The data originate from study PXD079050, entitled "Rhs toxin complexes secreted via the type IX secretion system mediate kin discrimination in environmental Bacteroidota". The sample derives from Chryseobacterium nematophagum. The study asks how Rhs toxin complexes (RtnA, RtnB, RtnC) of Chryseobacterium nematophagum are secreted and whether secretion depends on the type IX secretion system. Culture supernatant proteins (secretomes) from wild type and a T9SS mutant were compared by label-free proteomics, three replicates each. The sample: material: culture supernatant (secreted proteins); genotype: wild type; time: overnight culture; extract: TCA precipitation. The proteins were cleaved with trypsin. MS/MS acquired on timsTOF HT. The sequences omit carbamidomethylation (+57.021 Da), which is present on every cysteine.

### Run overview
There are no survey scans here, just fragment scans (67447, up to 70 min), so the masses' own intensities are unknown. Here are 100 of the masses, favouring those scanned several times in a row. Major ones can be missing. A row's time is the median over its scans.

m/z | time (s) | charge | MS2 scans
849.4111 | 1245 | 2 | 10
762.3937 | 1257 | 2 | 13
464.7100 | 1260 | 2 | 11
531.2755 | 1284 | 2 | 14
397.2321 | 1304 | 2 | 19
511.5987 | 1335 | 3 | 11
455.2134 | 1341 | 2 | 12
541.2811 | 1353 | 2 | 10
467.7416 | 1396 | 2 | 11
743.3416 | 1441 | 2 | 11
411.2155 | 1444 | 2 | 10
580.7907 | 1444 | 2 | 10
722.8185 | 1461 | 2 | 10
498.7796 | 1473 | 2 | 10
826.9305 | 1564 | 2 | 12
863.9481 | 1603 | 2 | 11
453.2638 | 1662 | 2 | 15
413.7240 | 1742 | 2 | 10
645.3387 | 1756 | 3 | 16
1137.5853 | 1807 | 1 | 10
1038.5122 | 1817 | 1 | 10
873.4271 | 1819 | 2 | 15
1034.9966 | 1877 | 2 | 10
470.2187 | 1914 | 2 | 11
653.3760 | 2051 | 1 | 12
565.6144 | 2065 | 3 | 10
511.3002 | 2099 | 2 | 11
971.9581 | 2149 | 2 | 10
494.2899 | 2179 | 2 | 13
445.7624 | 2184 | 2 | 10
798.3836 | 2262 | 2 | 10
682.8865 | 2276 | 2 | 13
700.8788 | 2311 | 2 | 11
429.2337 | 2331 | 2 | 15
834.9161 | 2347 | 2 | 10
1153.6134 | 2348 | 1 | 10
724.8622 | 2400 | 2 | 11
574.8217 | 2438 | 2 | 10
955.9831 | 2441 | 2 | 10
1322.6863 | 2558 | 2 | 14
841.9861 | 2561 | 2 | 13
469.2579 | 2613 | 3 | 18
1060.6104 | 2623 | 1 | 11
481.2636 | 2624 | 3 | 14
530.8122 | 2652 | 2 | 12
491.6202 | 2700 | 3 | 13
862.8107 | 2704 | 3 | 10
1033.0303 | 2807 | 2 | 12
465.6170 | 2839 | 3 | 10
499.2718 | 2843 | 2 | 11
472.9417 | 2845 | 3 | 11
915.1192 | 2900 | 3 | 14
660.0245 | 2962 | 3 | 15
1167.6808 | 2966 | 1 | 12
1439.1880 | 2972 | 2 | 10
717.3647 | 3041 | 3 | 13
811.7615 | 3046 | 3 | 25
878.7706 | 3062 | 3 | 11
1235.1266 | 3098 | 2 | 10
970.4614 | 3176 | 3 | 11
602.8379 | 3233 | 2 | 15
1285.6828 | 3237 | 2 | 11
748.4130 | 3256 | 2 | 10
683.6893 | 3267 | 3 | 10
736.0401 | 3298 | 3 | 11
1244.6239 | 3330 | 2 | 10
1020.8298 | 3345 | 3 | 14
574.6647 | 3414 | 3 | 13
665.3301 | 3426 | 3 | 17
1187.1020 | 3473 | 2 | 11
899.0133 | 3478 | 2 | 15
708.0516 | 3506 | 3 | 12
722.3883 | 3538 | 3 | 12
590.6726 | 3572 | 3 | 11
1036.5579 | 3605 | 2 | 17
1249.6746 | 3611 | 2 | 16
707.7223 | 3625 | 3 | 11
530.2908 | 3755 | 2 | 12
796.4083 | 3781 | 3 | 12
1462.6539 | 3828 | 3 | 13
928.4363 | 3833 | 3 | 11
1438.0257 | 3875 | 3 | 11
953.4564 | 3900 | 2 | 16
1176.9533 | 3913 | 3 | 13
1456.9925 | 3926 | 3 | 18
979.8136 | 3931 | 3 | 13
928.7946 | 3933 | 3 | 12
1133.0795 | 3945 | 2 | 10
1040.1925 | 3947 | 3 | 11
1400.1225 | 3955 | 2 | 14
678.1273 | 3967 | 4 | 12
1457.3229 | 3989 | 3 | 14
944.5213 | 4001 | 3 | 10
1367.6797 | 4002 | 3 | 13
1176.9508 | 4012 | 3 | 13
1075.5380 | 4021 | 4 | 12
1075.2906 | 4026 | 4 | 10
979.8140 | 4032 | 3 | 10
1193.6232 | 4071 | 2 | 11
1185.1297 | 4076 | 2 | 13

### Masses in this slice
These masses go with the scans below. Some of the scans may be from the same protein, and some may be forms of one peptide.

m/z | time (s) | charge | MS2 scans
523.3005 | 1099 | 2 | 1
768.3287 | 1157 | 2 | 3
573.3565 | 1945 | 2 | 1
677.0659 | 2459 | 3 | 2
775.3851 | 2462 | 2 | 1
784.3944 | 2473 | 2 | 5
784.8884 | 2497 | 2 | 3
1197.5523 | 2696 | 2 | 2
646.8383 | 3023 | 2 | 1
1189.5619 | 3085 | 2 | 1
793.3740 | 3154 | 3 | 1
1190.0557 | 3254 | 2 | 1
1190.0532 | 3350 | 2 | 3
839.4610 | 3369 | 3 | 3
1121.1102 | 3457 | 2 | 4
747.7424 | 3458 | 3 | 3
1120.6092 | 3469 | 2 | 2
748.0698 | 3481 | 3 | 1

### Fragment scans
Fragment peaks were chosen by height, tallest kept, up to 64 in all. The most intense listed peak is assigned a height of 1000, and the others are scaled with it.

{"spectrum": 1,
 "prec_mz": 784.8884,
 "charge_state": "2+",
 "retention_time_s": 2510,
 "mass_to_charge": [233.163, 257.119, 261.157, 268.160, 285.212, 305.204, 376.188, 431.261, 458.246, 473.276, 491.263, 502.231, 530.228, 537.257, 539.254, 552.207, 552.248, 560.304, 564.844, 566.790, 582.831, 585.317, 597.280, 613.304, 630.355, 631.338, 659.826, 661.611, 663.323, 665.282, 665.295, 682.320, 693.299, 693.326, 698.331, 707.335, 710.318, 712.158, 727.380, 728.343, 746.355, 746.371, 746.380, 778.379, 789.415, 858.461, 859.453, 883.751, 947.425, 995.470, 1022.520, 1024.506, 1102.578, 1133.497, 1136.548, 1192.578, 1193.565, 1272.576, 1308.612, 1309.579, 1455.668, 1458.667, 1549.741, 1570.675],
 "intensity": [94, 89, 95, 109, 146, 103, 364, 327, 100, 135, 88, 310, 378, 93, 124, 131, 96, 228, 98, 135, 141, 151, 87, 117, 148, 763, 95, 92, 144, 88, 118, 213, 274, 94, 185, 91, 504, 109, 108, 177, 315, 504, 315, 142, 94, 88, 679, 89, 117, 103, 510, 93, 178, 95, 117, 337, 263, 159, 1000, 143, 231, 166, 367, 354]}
Peak annotations: y4 (431.261), y5 (560.304), y6 (631.338), y7 (746.371), y8 (859.453), y9 (1022.520), y10 (1136.548), y11 (1193.565), y12 (1308.612), b2 (261.157), b3 (376.188), b6 (710.318), b12 (1309.579), b5-NH3 (530.228), b6-NH3 (693.299), a2 (233.163), a6 (682.320)
First choice: FLDGNYLDAQ[Deamidated]GNIK
Chance of being right: 95%
From: Uncharacterized protein (D1632_15750, A0A3M7LAF3)

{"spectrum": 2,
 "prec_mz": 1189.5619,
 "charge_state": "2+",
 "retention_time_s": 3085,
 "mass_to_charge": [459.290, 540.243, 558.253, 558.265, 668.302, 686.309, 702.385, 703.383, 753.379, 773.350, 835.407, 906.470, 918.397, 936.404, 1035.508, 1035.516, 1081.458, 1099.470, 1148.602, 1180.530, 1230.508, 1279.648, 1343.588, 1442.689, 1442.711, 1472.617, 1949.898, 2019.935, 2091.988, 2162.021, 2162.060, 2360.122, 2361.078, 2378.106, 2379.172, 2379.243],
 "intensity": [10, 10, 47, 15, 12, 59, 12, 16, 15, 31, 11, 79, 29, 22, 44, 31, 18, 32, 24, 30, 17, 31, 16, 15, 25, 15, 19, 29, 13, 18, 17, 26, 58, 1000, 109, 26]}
Peak annotations: y4 (459.290), y6 (702.385), y8 (906.470), y9 (1035.508), y10 (1148.602), y11 (1279.648), y12 (1442.689), y17 (2019.935), y19 (2162.021), b6 (558.253), b7 (686.309), b8 (773.350), b9 (936.404), b10 (1099.470), b11 (1230.508), b12 (1343.588), b13 (1472.617), b6-H2O (540.243), b7-H2O (668.302), b9-H2O (918.397), b10-H2O (1081.458), p-H2O^2 (1180.530), p (2378.106)
First choice: TDAAAQQSYYMIEGFNEALQK
Chance of being right: 99%
From: Uncharacterized protein (D1632_15750, A0A3M7LAF3)

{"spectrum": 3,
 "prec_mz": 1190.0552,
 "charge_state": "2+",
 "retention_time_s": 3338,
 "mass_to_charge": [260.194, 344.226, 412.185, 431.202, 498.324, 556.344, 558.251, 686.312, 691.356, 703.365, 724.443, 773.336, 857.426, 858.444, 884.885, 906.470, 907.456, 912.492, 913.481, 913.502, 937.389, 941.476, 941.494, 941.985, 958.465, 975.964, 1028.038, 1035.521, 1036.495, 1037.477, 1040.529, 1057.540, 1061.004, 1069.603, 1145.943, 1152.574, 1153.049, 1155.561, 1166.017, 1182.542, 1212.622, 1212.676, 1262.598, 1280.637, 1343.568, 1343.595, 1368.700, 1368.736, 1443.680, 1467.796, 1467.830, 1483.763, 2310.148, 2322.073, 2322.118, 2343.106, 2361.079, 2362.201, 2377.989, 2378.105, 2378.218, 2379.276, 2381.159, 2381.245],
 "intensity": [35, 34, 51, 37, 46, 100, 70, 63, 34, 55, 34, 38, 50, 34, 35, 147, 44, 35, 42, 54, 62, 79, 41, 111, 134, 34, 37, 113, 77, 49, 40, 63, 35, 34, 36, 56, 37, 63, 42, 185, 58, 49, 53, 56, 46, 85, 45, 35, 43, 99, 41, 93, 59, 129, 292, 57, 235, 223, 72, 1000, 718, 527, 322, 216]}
Peak annotations: no assignments
First choice: no confident match

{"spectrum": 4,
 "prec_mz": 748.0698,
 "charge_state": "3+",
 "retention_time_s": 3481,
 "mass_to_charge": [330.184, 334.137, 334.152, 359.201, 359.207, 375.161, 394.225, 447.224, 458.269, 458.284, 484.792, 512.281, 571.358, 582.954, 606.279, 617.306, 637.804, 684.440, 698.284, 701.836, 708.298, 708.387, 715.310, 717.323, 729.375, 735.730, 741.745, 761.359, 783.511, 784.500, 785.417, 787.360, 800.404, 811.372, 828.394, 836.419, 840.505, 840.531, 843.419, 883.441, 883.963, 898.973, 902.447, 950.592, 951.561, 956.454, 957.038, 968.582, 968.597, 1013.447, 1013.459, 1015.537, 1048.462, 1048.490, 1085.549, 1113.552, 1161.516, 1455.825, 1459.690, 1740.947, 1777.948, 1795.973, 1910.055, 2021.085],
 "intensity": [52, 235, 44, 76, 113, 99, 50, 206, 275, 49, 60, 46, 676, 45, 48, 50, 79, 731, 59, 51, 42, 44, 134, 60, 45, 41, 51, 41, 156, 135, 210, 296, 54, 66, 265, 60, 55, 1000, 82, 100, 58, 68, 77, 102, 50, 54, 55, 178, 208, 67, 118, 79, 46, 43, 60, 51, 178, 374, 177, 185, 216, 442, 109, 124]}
Peak annotations: y3 (359.201), y4 (458.269), y5 (571.358), y6 (684.440), y7 (783.511), y8 (840.531), y9 (968.582), y9^2 (484.792), y13 (1455.825), y17 (1795.973), b3 (334.137), b4 (447.224), b8 (787.360), b11 (1161.516), b14 (1459.690), y9-H2O (950.592), y9-NH3 (951.561), y17-H2O (1777.948)
First choice: AFN[Deamidated]LPN[Deamidated]GAPYNLQGVIIVPSR
Chance of being right: 95%
From: a variant or close relative of Uncharacterized protein (D1632_15750, A0A3M7LAF3)

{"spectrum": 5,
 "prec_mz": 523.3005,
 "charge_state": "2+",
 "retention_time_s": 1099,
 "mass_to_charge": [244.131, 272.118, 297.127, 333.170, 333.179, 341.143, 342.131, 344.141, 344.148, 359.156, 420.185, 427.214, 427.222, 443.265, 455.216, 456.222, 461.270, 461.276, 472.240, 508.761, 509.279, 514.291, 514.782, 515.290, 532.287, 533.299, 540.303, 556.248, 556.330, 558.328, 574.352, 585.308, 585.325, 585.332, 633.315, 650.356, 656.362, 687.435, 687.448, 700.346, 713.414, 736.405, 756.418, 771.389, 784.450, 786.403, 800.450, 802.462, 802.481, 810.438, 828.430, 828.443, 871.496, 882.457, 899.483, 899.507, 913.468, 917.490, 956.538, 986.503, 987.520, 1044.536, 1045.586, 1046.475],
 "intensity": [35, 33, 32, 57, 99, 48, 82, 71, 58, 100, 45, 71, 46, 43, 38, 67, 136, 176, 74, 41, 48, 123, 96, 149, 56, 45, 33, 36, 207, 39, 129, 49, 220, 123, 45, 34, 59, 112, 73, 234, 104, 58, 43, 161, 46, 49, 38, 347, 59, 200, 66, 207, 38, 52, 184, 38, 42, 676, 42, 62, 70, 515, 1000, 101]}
Peak annotations: y3 (333.179), y4 (461.270), y5 (574.352), y6 (687.435), y7 (802.462), y8 (917.490), b2 (244.131), b3 (359.156), b4 (472.240), b5 (585.325), b6 (713.414), b7 (828.443), b8 (899.483), y4-H2O (443.265), y7-H2O (784.450), b3-H2O (341.143), b3-NH3 (342.131), b4-NH3 (455.216), b7-H2O (810.438), b8-NH3 (882.457), a7 (800.450), p-H2O^2 (514.291), p-NH3^2 (514.782), p (1045.586), internal DDL (344.141)
First choice: KDDLIKDAK
Chance of being right: 99%
From: Uncharacterized protein (D1632_15750, A0A3M7LAF3)

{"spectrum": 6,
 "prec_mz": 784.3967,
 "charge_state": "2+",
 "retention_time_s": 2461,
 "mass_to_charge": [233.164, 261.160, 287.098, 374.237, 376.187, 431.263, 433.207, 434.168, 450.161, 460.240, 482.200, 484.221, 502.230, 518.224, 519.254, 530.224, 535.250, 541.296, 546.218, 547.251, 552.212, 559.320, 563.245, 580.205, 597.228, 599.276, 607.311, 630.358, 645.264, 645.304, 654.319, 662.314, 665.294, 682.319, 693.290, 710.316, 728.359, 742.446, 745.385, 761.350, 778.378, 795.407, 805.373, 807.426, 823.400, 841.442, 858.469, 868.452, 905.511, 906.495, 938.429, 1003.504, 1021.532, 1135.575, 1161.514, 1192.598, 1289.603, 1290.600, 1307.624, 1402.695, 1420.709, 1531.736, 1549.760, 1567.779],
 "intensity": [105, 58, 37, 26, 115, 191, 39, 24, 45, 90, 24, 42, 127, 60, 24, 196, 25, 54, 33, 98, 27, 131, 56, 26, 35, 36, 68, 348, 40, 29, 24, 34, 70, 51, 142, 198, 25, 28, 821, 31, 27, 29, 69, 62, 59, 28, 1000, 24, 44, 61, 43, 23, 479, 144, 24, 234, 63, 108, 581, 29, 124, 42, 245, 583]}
Compared with scan 1, this peptide measures about 0.98 Da lighter. The peaks in common include scan 1's b2, b3, b6 and y4. Moved by the same mass: scan 1's y5 to 559.320, y6 to 630.358, y7 to 745.385, y8 to 858.469, y9 to 1021.532.
Peak annotations: y3 (374.237), y4 (431.263), y5 (559.320), y6 (630.358), y7 (745.385), y8 (858.469), y9 (1021.532), y10 (1135.575), y11 (1192.598), y12 (1307.624), y12^2 (654.319), y13 (1420.709), b2 (261.160), b3 (376.187), b4 (433.207), b5 (547.251), b6 (710.316), b7 (823.400), b8 (938.429), y7-NH3 (728.359), y8-NH3 (841.442), y12-H2O (1289.603), y12-H2O^2 (645.304), y13-H2O (1402.695), b5-NH3 (530.224), b6-NH3 (693.290), a2 (233.164), a5 (519.254), a6 (682.319), a7 (795.407), p (1567.779), internal DGN (287.098), internal DGNY (450.161)
First choice: FLDGNYLDAQGNIK
Chance of being right: 99%
From: Uncharacterized protein (D1632_15750, A0A3M7LAF3)
Further peaks fit a co-eluting peptide: VGNNNYVSIFPESK (2+, m/z 784.39): y4 (460.240), y5 (607.311), y7 (807.426), y8 (906.495)

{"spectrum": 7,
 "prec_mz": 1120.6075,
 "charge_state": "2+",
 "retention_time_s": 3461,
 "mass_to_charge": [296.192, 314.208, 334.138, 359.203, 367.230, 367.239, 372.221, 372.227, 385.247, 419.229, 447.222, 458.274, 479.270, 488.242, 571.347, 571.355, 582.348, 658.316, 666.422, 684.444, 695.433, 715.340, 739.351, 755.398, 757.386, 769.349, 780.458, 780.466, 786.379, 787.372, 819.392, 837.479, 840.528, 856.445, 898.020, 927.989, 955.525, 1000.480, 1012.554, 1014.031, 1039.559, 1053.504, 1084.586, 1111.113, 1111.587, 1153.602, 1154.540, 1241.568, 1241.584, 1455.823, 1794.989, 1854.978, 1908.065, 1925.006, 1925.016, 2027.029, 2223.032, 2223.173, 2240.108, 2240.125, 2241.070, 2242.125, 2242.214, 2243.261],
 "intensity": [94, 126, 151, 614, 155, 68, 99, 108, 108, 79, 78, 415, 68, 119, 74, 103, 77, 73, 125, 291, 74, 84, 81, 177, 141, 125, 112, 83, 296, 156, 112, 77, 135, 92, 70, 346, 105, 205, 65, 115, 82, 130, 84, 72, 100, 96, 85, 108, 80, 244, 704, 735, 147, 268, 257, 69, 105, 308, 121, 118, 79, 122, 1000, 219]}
Compared with scan 4, the neutral mass is about 1.99 Da lighter. Shared peaks include scan 4's y3, y4, y5, y6, y8 and y13.
Peak annotations: y3 (359.203), y4 (458.274), y5 (571.355), y6 (684.444), y8 (840.528), y13 (1455.823), y17 (1794.989), y18 (1908.065), y6-H2O (666.422)
First choice: AFNLPNGAPYNLQGVIIVPSR
Chance of being right: 90%
From: a variant or close relative of Uncharacterized protein (D1632_15750, A0A3M7LAF3)

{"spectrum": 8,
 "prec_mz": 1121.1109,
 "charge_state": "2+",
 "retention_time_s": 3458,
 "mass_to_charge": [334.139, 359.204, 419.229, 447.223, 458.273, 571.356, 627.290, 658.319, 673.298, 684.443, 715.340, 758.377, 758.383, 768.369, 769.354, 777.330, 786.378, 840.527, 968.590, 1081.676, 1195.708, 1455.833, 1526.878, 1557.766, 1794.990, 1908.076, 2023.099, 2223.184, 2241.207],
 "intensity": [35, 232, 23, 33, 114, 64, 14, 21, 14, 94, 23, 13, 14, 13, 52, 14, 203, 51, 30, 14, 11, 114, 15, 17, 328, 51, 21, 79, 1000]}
Peak annotations: y3 (359.204), y4 (458.273), y5 (571.356), y6 (684.443), y8 (840.527), y9 (968.590), y10 (1081.676), y11 (1195.708), y13 (1455.833), y14 (1526.878), y17 (1794.990), y18 (1908.076), y19 (2023.099), b3 (334.139), b4 (447.223), b6 (658.319), b7 (715.340), b8 (786.378), b15 (1557.766), b8-H2O (768.369), b8-NH3 (769.354), a4 (419.229), a8 (758.383), p (2241.207)
First choice: AFDLPNGAPYNLQGVIIVPSR
Chance of being right: 99%
From: Uncharacterized protein (D1632_15750, A0A3M7LAF3)

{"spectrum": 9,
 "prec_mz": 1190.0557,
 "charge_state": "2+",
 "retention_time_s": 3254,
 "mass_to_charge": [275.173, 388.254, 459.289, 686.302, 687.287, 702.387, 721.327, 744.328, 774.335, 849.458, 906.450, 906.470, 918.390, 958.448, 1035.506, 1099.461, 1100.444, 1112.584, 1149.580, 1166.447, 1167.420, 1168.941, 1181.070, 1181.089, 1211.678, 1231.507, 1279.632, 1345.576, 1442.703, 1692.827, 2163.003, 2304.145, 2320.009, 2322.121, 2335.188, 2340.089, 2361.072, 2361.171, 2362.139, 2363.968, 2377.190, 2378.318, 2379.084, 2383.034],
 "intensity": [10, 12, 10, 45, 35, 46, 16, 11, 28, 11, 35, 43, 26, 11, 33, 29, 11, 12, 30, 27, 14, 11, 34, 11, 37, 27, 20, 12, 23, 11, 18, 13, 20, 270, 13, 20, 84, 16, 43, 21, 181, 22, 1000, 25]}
Peak annotations: y2 (275.173), y3 (388.254), y4 (459.289), y6 (702.387), y7 (849.458), y8 (906.470), y9 (1035.506), y11 (1279.632), y12 (1442.703), y14 (1692.827), b7 (686.302), b10 (1099.461), b9-H2O (918.390)
First choice: TDAAAQQSYYMIEGFNEALQK at M+1
Chance of being right: 60%
Runners-up: TDAAAQ[Deamidated]QSYYMIEGFNEALQK, 15%; TDAAAQQ[Deamidated]SYYMIEGFNEALQK, 15%
From: Uncharacterized protein (D1632_15750, A0A3M7LAF3)

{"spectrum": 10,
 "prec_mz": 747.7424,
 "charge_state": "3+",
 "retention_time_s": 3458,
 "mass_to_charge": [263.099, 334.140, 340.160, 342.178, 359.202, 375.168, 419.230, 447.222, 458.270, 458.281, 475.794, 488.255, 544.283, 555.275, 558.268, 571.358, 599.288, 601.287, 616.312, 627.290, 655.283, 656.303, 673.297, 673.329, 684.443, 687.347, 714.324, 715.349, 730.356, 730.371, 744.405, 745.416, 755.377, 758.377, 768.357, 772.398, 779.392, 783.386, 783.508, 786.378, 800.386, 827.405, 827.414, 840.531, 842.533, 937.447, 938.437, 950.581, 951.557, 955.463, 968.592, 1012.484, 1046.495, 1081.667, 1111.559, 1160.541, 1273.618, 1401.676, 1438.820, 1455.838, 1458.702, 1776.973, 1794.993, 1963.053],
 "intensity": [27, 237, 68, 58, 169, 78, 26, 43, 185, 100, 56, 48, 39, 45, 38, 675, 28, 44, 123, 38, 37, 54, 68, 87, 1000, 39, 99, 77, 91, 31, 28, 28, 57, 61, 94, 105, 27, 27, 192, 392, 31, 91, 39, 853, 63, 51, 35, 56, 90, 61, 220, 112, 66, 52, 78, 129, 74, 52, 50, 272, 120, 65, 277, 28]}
Same neutral mass as scan 8, at another charge and at about the same time. Shared peaks include scan 8's y4, y5, y6, y8, y9, y10, y13 and y17.
Peak annotations: y3 (359.202), y4 (458.270), y5 (571.358), y6 (684.443), y7 (783.508), y8 (840.531), y9 (968.592), y10 (1081.667), y13 (1455.838), y17 (1794.993), b3 (334.140), b4 (447.222), b5 (544.283), b7 (715.349), b8 (786.378), b10 (1046.495), b11 (1160.541), b12 (1273.618), b13 (1401.676), b14 (1458.702), y3-NH3 (342.178), y9-H2O (950.581), y9-NH3 (951.557), y9-H2O^2 (475.794), y13-NH3 (1438.820), y17-H2O (1776.973), b8-H2O (768.357), b19-NH3 (1963.053), a4 (419.230), a7 (687.347), internal PNGA (340.160), internal PYN (375.168), internal PYNLQ (616.312), internal PYNLQG (673.329)
First choice: AFDLPNGAPYNLQGVIIVPSR
Chance of being right: 99%
From: Uncharacterized protein (D1632_15750, A0A3M7LAF3)

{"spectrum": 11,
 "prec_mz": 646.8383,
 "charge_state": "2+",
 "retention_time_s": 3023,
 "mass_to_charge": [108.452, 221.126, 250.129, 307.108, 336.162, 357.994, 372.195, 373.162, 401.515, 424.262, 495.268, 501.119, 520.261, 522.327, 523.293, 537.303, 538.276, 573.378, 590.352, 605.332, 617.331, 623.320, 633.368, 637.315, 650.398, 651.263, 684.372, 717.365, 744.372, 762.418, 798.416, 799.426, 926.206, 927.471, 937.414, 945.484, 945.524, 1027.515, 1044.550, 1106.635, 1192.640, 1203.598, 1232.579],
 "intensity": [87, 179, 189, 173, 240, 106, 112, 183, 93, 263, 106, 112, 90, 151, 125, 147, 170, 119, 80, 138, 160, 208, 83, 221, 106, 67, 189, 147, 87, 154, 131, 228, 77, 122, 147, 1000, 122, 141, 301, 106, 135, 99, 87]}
Peak annotations: y4 (537.303), y5 (684.372), y6 (798.416), y7 (945.484), y8 (1044.550), a2 (221.126)
First choice: TFVFNFQVYK
Chance of being right: 99%
From: Uncharacterized protein (D1632_15750, A0A3M7LAF3)

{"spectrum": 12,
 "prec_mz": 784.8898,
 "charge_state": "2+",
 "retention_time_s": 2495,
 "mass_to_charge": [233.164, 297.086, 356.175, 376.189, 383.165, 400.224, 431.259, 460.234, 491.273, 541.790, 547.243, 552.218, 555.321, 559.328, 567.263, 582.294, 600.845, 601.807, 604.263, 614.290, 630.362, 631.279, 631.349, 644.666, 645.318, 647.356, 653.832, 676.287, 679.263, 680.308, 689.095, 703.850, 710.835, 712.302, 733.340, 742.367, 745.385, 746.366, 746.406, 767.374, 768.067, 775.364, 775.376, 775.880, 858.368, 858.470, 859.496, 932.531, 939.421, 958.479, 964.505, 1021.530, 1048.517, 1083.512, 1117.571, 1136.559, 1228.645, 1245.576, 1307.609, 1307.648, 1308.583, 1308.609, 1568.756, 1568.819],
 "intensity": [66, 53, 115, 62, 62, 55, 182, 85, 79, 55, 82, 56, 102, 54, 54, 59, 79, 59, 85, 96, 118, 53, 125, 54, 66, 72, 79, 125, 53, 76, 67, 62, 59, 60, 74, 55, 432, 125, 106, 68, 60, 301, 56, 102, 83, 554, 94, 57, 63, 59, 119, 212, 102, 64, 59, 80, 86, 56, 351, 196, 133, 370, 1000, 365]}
The same precursor as scan 1 and at about the same time. A modification may sit on another residue here, which would move the fragments between the two sites. The peaks in common include that scan's b3, y4, y10 and y12.
Peak annotations: y4 (431.259), y5 (559.328), y6 (630.362), y7 (745.385), y8 (858.470), y9 (1021.530), y10 (1136.559), y12 (1308.609), b3 (376.189), b8 (939.421), a2 (233.164), p-H2O^2 (775.880), p (1568.756)
First choice: FLDGN[Deamidated]YLDAQGNIK
Chance of being right: 95%
Runners-up: FLDGNYLDAQGNIK at M+1, 5%
From: Uncharacterized protein (D1632_15750, A0A3M7LAF3)

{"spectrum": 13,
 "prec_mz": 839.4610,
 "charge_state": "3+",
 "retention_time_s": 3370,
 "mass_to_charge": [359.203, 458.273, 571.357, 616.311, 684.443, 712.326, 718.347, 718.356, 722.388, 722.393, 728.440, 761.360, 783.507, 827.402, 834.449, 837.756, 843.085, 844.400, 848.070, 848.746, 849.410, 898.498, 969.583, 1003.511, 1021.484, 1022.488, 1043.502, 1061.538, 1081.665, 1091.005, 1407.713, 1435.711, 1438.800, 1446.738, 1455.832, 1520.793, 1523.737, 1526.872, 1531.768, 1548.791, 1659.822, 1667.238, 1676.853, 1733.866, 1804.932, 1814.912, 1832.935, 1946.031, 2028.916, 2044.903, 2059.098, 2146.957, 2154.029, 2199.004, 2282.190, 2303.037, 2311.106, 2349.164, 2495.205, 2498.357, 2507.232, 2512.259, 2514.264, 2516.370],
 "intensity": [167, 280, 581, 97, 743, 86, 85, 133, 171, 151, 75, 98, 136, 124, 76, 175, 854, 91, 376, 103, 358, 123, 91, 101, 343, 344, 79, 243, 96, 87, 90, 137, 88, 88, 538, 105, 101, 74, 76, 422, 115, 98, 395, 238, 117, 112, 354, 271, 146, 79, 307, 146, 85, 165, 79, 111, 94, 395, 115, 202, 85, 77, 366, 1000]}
Against scan 8, the neutral mass is about 275.15 Da heavier. Recurring here: scan 8's y3, y4, y5, y6, y10, y13 and y14. Shifted by that mass: scan 8's b4 to 722.388 (b6 here), b8 to 1061.538 (b10 here), b15 to 1832.935 (b17 here).
Peak annotations: y3 (359.203), y4 (458.273), y5 (571.357), y6 (684.443), y7 (783.507), y10 (1081.665), y13 (1455.832), y14 (1526.872), b6 (722.388), b10 (1061.538), b13 (1435.711), b13^2 (718.356), b14 (1548.791), b15 (1676.853), b16 (1733.866), b17 (1832.935), b18 (1946.031), b19 (2059.098), y13-NH3 (1438.800), b14-NH3 (1531.768), b15-NH3 (1659.822), b17-H2O (1814.912), a13 (1407.713), a14 (1520.793), a17 (1804.932), p (2516.370), internal PYNLQ (616.311)
First choice: FKAFDLPNGAPYNLQGVIIVPSR
Chance of being right: 99%
From: Uncharacterized protein (D1632_15750, A0A3M7LAF3)

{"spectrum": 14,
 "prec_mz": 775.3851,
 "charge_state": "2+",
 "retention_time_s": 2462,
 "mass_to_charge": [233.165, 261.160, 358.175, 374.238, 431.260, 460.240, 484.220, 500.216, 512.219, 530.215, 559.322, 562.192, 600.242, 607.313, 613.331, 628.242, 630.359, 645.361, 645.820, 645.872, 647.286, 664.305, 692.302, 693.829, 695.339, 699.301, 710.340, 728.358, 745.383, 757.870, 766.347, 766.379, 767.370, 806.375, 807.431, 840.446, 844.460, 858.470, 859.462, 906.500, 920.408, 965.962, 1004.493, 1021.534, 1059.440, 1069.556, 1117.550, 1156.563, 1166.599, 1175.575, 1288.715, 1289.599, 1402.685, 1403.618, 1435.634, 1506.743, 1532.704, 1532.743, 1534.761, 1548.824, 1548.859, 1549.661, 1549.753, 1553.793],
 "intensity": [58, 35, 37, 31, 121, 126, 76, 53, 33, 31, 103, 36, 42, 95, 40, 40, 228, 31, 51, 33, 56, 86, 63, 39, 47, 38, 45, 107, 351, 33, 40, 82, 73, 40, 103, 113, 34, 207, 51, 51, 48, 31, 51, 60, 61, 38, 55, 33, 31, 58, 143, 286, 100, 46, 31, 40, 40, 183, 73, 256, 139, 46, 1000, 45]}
Relative to scan 6, the neutral mass is about 18.02 Da lighter. Shared peaks include that scan's b2, y3, y4, y5, y6, y7, y8 and y9. Moved by the same mass: that scan's b6 to 692.302, b8 to 920.408, y12 to 1289.599, y13 to 1402.685.
Peak annotations: y3 (374.238), y4 (431.260), y5 (559.322), y6 (630.359), y7 (745.383), y8 (858.470), y9 (1021.534), y12 (1289.599), y13 (1402.685), b2 (261.160), b3 (358.175), b6 (692.302), b8 (920.408), y6-NH3 (613.331), y7-NH3 (728.358), y8-H2O (840.446), y9-NH3 (1004.493), y10-H2O (1117.550), y11-NH3 (1175.575), b5-NH3 (512.219), a2 (233.165), a6 (664.305), p-H2O^2 (766.379), p (1549.753)
First choice: FLD[Dehydrated]GNYLDAQGNIK
Chance of being right: 85%
From: Uncharacterized protein (D1632_15750, A0A3M7LAF3)

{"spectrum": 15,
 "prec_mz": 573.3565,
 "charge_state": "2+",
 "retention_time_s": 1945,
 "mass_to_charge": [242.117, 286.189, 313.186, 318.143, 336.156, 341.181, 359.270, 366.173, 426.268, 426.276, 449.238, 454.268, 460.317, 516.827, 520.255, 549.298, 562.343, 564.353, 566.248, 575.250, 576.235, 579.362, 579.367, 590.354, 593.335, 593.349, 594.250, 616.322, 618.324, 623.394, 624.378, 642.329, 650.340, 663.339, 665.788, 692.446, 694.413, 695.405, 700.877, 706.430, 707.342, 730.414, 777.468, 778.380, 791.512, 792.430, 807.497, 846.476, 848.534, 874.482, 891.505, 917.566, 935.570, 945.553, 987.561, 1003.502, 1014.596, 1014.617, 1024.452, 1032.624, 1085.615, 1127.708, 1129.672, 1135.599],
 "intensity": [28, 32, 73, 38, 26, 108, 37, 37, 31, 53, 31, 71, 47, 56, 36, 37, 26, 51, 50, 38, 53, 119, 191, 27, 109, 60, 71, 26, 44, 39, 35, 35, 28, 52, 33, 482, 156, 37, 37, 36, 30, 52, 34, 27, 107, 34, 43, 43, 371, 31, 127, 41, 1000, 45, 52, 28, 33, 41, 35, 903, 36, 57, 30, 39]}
Peak annotations: y4 (579.362), y5 (692.446), y6 (791.512), y7 (848.534), y8 (935.570), y9 (1032.624), b5 (454.268), b7 (730.414), y2-NH3 (286.189), y4-NH3 (562.343), y8-H2O (917.566), y9-H2O (1014.617), p-H2O^2 (564.353), internal PSGV (341.181)
First choice: LPSGVIYIKR
Chance of being right: 99%
From: Uncharacterized protein (D1632_15750, A0A3M7LAF3)

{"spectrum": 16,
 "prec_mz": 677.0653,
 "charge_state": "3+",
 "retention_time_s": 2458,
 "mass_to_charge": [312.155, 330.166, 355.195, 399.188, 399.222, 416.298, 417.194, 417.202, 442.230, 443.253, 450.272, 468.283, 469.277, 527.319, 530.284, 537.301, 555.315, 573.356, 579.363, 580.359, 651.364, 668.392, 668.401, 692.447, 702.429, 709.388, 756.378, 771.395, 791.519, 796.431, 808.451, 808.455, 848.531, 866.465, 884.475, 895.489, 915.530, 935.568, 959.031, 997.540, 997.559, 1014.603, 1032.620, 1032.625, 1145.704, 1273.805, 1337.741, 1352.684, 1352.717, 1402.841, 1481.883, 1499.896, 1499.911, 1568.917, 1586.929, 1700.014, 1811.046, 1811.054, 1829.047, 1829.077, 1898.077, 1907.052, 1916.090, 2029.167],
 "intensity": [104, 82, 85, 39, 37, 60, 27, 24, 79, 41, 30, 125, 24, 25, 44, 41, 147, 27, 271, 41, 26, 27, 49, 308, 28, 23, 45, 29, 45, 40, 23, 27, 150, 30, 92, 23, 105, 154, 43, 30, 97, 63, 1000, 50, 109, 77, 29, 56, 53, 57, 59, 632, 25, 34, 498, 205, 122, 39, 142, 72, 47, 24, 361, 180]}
Relative to scan 15, this peptide measures about 883.48 Da heavier. Recurring here: that scan's y4, y5, y6, y7, y8 and y9. Moved by the same mass: that scan's b5 to 1337.741 (b13 here).
Peak annotations: y3 (416.298), y4 (579.363), y5 (692.447), y6 (791.519), y7 (848.531), y8 (935.568), y8^2 (468.283), y9 (1032.620), y10 (1145.704), y10^2 (573.356), y11 (1273.805), y12 (1402.841), y13 (1499.896), y14 (1586.929), y15 (1700.014), y16 (1829.047), y17 (1916.090), b3 (330.166), b4 (443.253), b5 (530.284), b7 (756.378), b8 (884.475), b9 (997.559), b13 (1337.741), y9-H2O (1014.603), y13-H2O (1481.883), y14-H2O (1568.917), y16-H2O (1811.046), y17-H2O (1898.077), b3-H2O (312.155), b8-H2O (866.465), p (2029.167), internal SELS (417.202), internal SPEK (442.230)
First choice: LSELSPEKLPSGVIYIKR
Chance of being right: 99%
From: Uncharacterized protein (D1632_15750, A0A3M7LAF3)

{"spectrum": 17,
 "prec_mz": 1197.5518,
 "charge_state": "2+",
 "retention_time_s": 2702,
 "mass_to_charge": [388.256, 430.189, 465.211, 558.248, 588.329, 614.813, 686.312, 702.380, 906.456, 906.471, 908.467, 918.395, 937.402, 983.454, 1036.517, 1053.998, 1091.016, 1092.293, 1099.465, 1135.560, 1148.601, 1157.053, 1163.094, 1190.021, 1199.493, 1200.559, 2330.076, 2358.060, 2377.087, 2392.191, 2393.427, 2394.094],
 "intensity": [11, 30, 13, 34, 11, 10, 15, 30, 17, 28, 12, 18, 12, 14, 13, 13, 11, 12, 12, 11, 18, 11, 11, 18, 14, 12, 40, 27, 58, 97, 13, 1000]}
Against scan 2, the neutral mass is about 15.98 Da heavier. The peaks in common include scan 2's b6, b7, b10, y6, y8 and y10.
Peak annotations: y3 (388.256), y5 (588.329), y6 (702.380), y8 (906.471), y10 (1148.601), y18^2 (1053.998), b5 (430.189), b6 (558.248), b7 (686.312), b10 (1099.465), b9-H2O (918.395), p (2394.094)
First choice: TDAAAQQSYYM[Oxidation]IEGFNEALQK
Chance of being right: 90%
From: Uncharacterized protein (D1632_15750, A0A3M7LAF3)

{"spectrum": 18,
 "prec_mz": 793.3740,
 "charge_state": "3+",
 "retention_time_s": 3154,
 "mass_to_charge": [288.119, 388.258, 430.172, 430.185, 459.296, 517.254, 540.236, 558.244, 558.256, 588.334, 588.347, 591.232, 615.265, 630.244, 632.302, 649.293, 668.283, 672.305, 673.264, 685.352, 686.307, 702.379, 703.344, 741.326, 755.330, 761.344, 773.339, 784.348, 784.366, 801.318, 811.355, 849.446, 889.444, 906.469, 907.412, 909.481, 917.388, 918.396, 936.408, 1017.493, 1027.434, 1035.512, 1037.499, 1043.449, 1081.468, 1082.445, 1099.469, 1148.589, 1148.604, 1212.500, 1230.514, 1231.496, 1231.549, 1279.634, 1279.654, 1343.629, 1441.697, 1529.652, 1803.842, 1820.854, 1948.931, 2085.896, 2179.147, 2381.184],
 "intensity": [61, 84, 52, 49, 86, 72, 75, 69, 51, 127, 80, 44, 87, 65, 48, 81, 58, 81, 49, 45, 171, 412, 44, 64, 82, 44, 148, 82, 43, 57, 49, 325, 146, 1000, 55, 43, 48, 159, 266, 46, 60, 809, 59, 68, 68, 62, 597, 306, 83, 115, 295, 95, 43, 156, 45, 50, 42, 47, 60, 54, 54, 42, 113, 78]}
The same neutral mass as scan 2, in a different charge state. Recurring here: scan 2's b10, b11, y4, y6, y8, y9, y10 and y11.
Peak annotations: y3 (388.258), y4 (459.296), y5 (588.334), y6 (702.379), y7 (849.446), y8 (906.469), y9 (1035.512), y10 (1148.589), y11 (1279.634), y15 (1820.854), y16 (1948.931), b3 (288.119), b6 (558.256), b7 (686.307), b8 (773.339), b9 (936.408), b10 (1099.469), b11 (1230.514), b14 (1529.652), y6-NH3 (685.352), y8-NH3 (889.444), y9-H2O (1017.493), y15-NH3 (1803.842), y18-NH3^2 (1037.499), b6-H2O (540.236), b8-H2O (755.330), b9-H2O (918.396), b10-H2O (1081.468), b10-NH3 (1082.445), b11-H2O (1212.500), b19-H2O (2085.896)
First choice: TDAAAQQSYYMIEGFNEALQK
Chance of being right: 99%
From: Uncharacterized protein (D1632_15750, A0A3M7LAF3)

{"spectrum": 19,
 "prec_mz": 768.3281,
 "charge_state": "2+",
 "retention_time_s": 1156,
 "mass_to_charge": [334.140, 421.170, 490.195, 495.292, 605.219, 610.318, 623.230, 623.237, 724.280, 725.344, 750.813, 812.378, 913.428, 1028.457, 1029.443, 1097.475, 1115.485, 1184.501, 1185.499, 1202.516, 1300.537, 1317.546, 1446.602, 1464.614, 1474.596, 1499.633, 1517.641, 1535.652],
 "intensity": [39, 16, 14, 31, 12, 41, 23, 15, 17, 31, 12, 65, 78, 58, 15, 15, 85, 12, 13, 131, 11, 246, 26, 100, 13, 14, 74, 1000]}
Peak annotations: y4 (495.292), y5 (610.318), y6 (725.344), y7 (812.378), y8 (913.428), y9 (1028.457), y10 (1115.485), y11 (1202.516), y12 (1317.546), y13 (1464.614), b3 (334.140), b4 (421.170), b6 (623.230), b7 (724.280), y10-H2O (1097.475), y11-H2O (1184.501), y11-NH3 (1185.499), y13-H2O (1446.602), b5-H2O (490.195), b6-H2O (605.219), p (1535.652)
First choice: AFDSSDTSDDGYKK
Chance of being right: 99%
From: Uncharacterized protein (D1632_15750, A0A3M7LAF3)

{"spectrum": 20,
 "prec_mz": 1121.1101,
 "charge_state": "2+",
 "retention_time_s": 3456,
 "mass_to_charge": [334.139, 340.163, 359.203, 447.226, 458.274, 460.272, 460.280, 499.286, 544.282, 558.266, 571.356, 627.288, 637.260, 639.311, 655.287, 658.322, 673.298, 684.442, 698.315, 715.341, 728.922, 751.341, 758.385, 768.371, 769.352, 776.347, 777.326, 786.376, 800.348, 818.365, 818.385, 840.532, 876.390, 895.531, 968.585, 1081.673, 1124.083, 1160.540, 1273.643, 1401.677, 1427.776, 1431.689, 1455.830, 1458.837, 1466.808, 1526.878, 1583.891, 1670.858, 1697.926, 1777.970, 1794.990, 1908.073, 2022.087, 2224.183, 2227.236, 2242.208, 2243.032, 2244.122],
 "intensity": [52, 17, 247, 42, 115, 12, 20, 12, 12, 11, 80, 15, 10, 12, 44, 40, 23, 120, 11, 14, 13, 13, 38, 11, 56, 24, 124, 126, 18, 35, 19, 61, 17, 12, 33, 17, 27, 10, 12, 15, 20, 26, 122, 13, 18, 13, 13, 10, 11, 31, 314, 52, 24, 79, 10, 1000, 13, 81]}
Same neutral mass as scan 10, in a different charge state and at about the same time. The peaks in common include that scan's y4, y5, y6, y8, y9, y10, y13 and y17.
Peak annotations: y3 (359.203), y4 (458.274), y5 (571.356), y6 (684.442), y8 (840.532), y9 (968.585), y10 (1081.673), y13 (1455.830), y14 (1526.878), y15 (1583.891), y16 (1697.926), y17 (1794.990), y18 (1908.073), b3 (334.139), b4 (447.226), b5 (544.282), b6 (658.322), b7 (715.341), b8 (786.376), b11 (1160.540), b12 (1273.643), b13 (1401.677), b16 (1670.858), y17-NH3 (1777.970), b7-NH3 (698.315), b8-H2O (768.371), b8-NH3 (769.352), a8 (758.385), internal PNGA (340.163)
First choice: AFDLPNGAPYNLQGVIIVPSR
Chance of being right: 99%
From: Uncharacterized protein (D1632_15750, A0A3M7LAF3)

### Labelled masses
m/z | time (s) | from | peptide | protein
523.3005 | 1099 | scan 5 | KDDLIKDAK | Uncharacterized protein (A0A3M7LAF3)
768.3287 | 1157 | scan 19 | AFDSSDTSDDGYKK | Uncharacterized protein (A0A3M7LAF3)
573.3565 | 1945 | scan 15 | LPSGVIYIKR | Uncharacterized protein (A0A3M7LAF3)
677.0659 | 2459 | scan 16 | LSELSPEKLPSGVIYIKR | Uncharacterized protein (A0A3M7LAF3)
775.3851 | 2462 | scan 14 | FLD[Dehydrated]GNYLDAQGNIK | Uncharacterized protein (A0A3M7LAF3)
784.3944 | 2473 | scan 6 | FLDGNYLDAQGNIK | Uncharacterized protein (A0A3M7LAF3)
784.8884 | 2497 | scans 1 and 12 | FLDGNYLDAQ[Deamidated]GNIK | Uncharacterized protein (A0A3M7LAF3)
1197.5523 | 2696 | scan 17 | TDAAAQQSYYM[Oxidation]IEGFNEALQK | Uncharacterized protein (A0A3M7LAF3)
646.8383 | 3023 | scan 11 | TFVFNFQVYK | Uncharacterized protein (A0A3M7LAF3)
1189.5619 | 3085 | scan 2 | TDAAAQQSYYMIEGFNEALQK | Uncharacterized protein (A0A3M7LAF3)
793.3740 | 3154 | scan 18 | TDAAAQQSYYMIEGFNEALQK | Uncharacterized protein (A0A3M7LAF3)
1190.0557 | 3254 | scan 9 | TDAAAQQSYYMIEGFNEALQK at M+1 (modification uncertain) | Uncharacterized protein (A0A3M7LAF3)
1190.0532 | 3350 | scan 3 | unknown | -
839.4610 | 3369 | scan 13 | FKAFDLPNGAPYNLQGVIIVPSR | Uncharacterized protein (A0A3M7LAF3)
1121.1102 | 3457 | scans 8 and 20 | AFDLPNGAPYNLQGVIIVPSR | Uncharacterized protein (A0A3M7LAF3)
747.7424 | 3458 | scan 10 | AFDLPNGAPYNLQGVIIVPSR | Uncharacterized protein (A0A3M7LAF3)
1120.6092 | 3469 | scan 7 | AFNLPNGAPYNLQGVIIVPSR | a variant or close relative of Uncharacterized protein (A0A3M7LAF3)
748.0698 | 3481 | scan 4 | AFN[Deamidated]LPN[Deamidated]GAPYNLQGVIIVPSR | a variant or close relative of Uncharacterized protein (A0A3M7LAF3)

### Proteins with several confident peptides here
- Scans 1, 2, 4, 5, 6, 7, 8, 9, 10, 11, 12, 13, 14, 15, 16, 17, 18, 19 and 20: 10 peptides of Uncharacterized protein (D1632_15750, A0A3M7LAF3) or of its close relatives.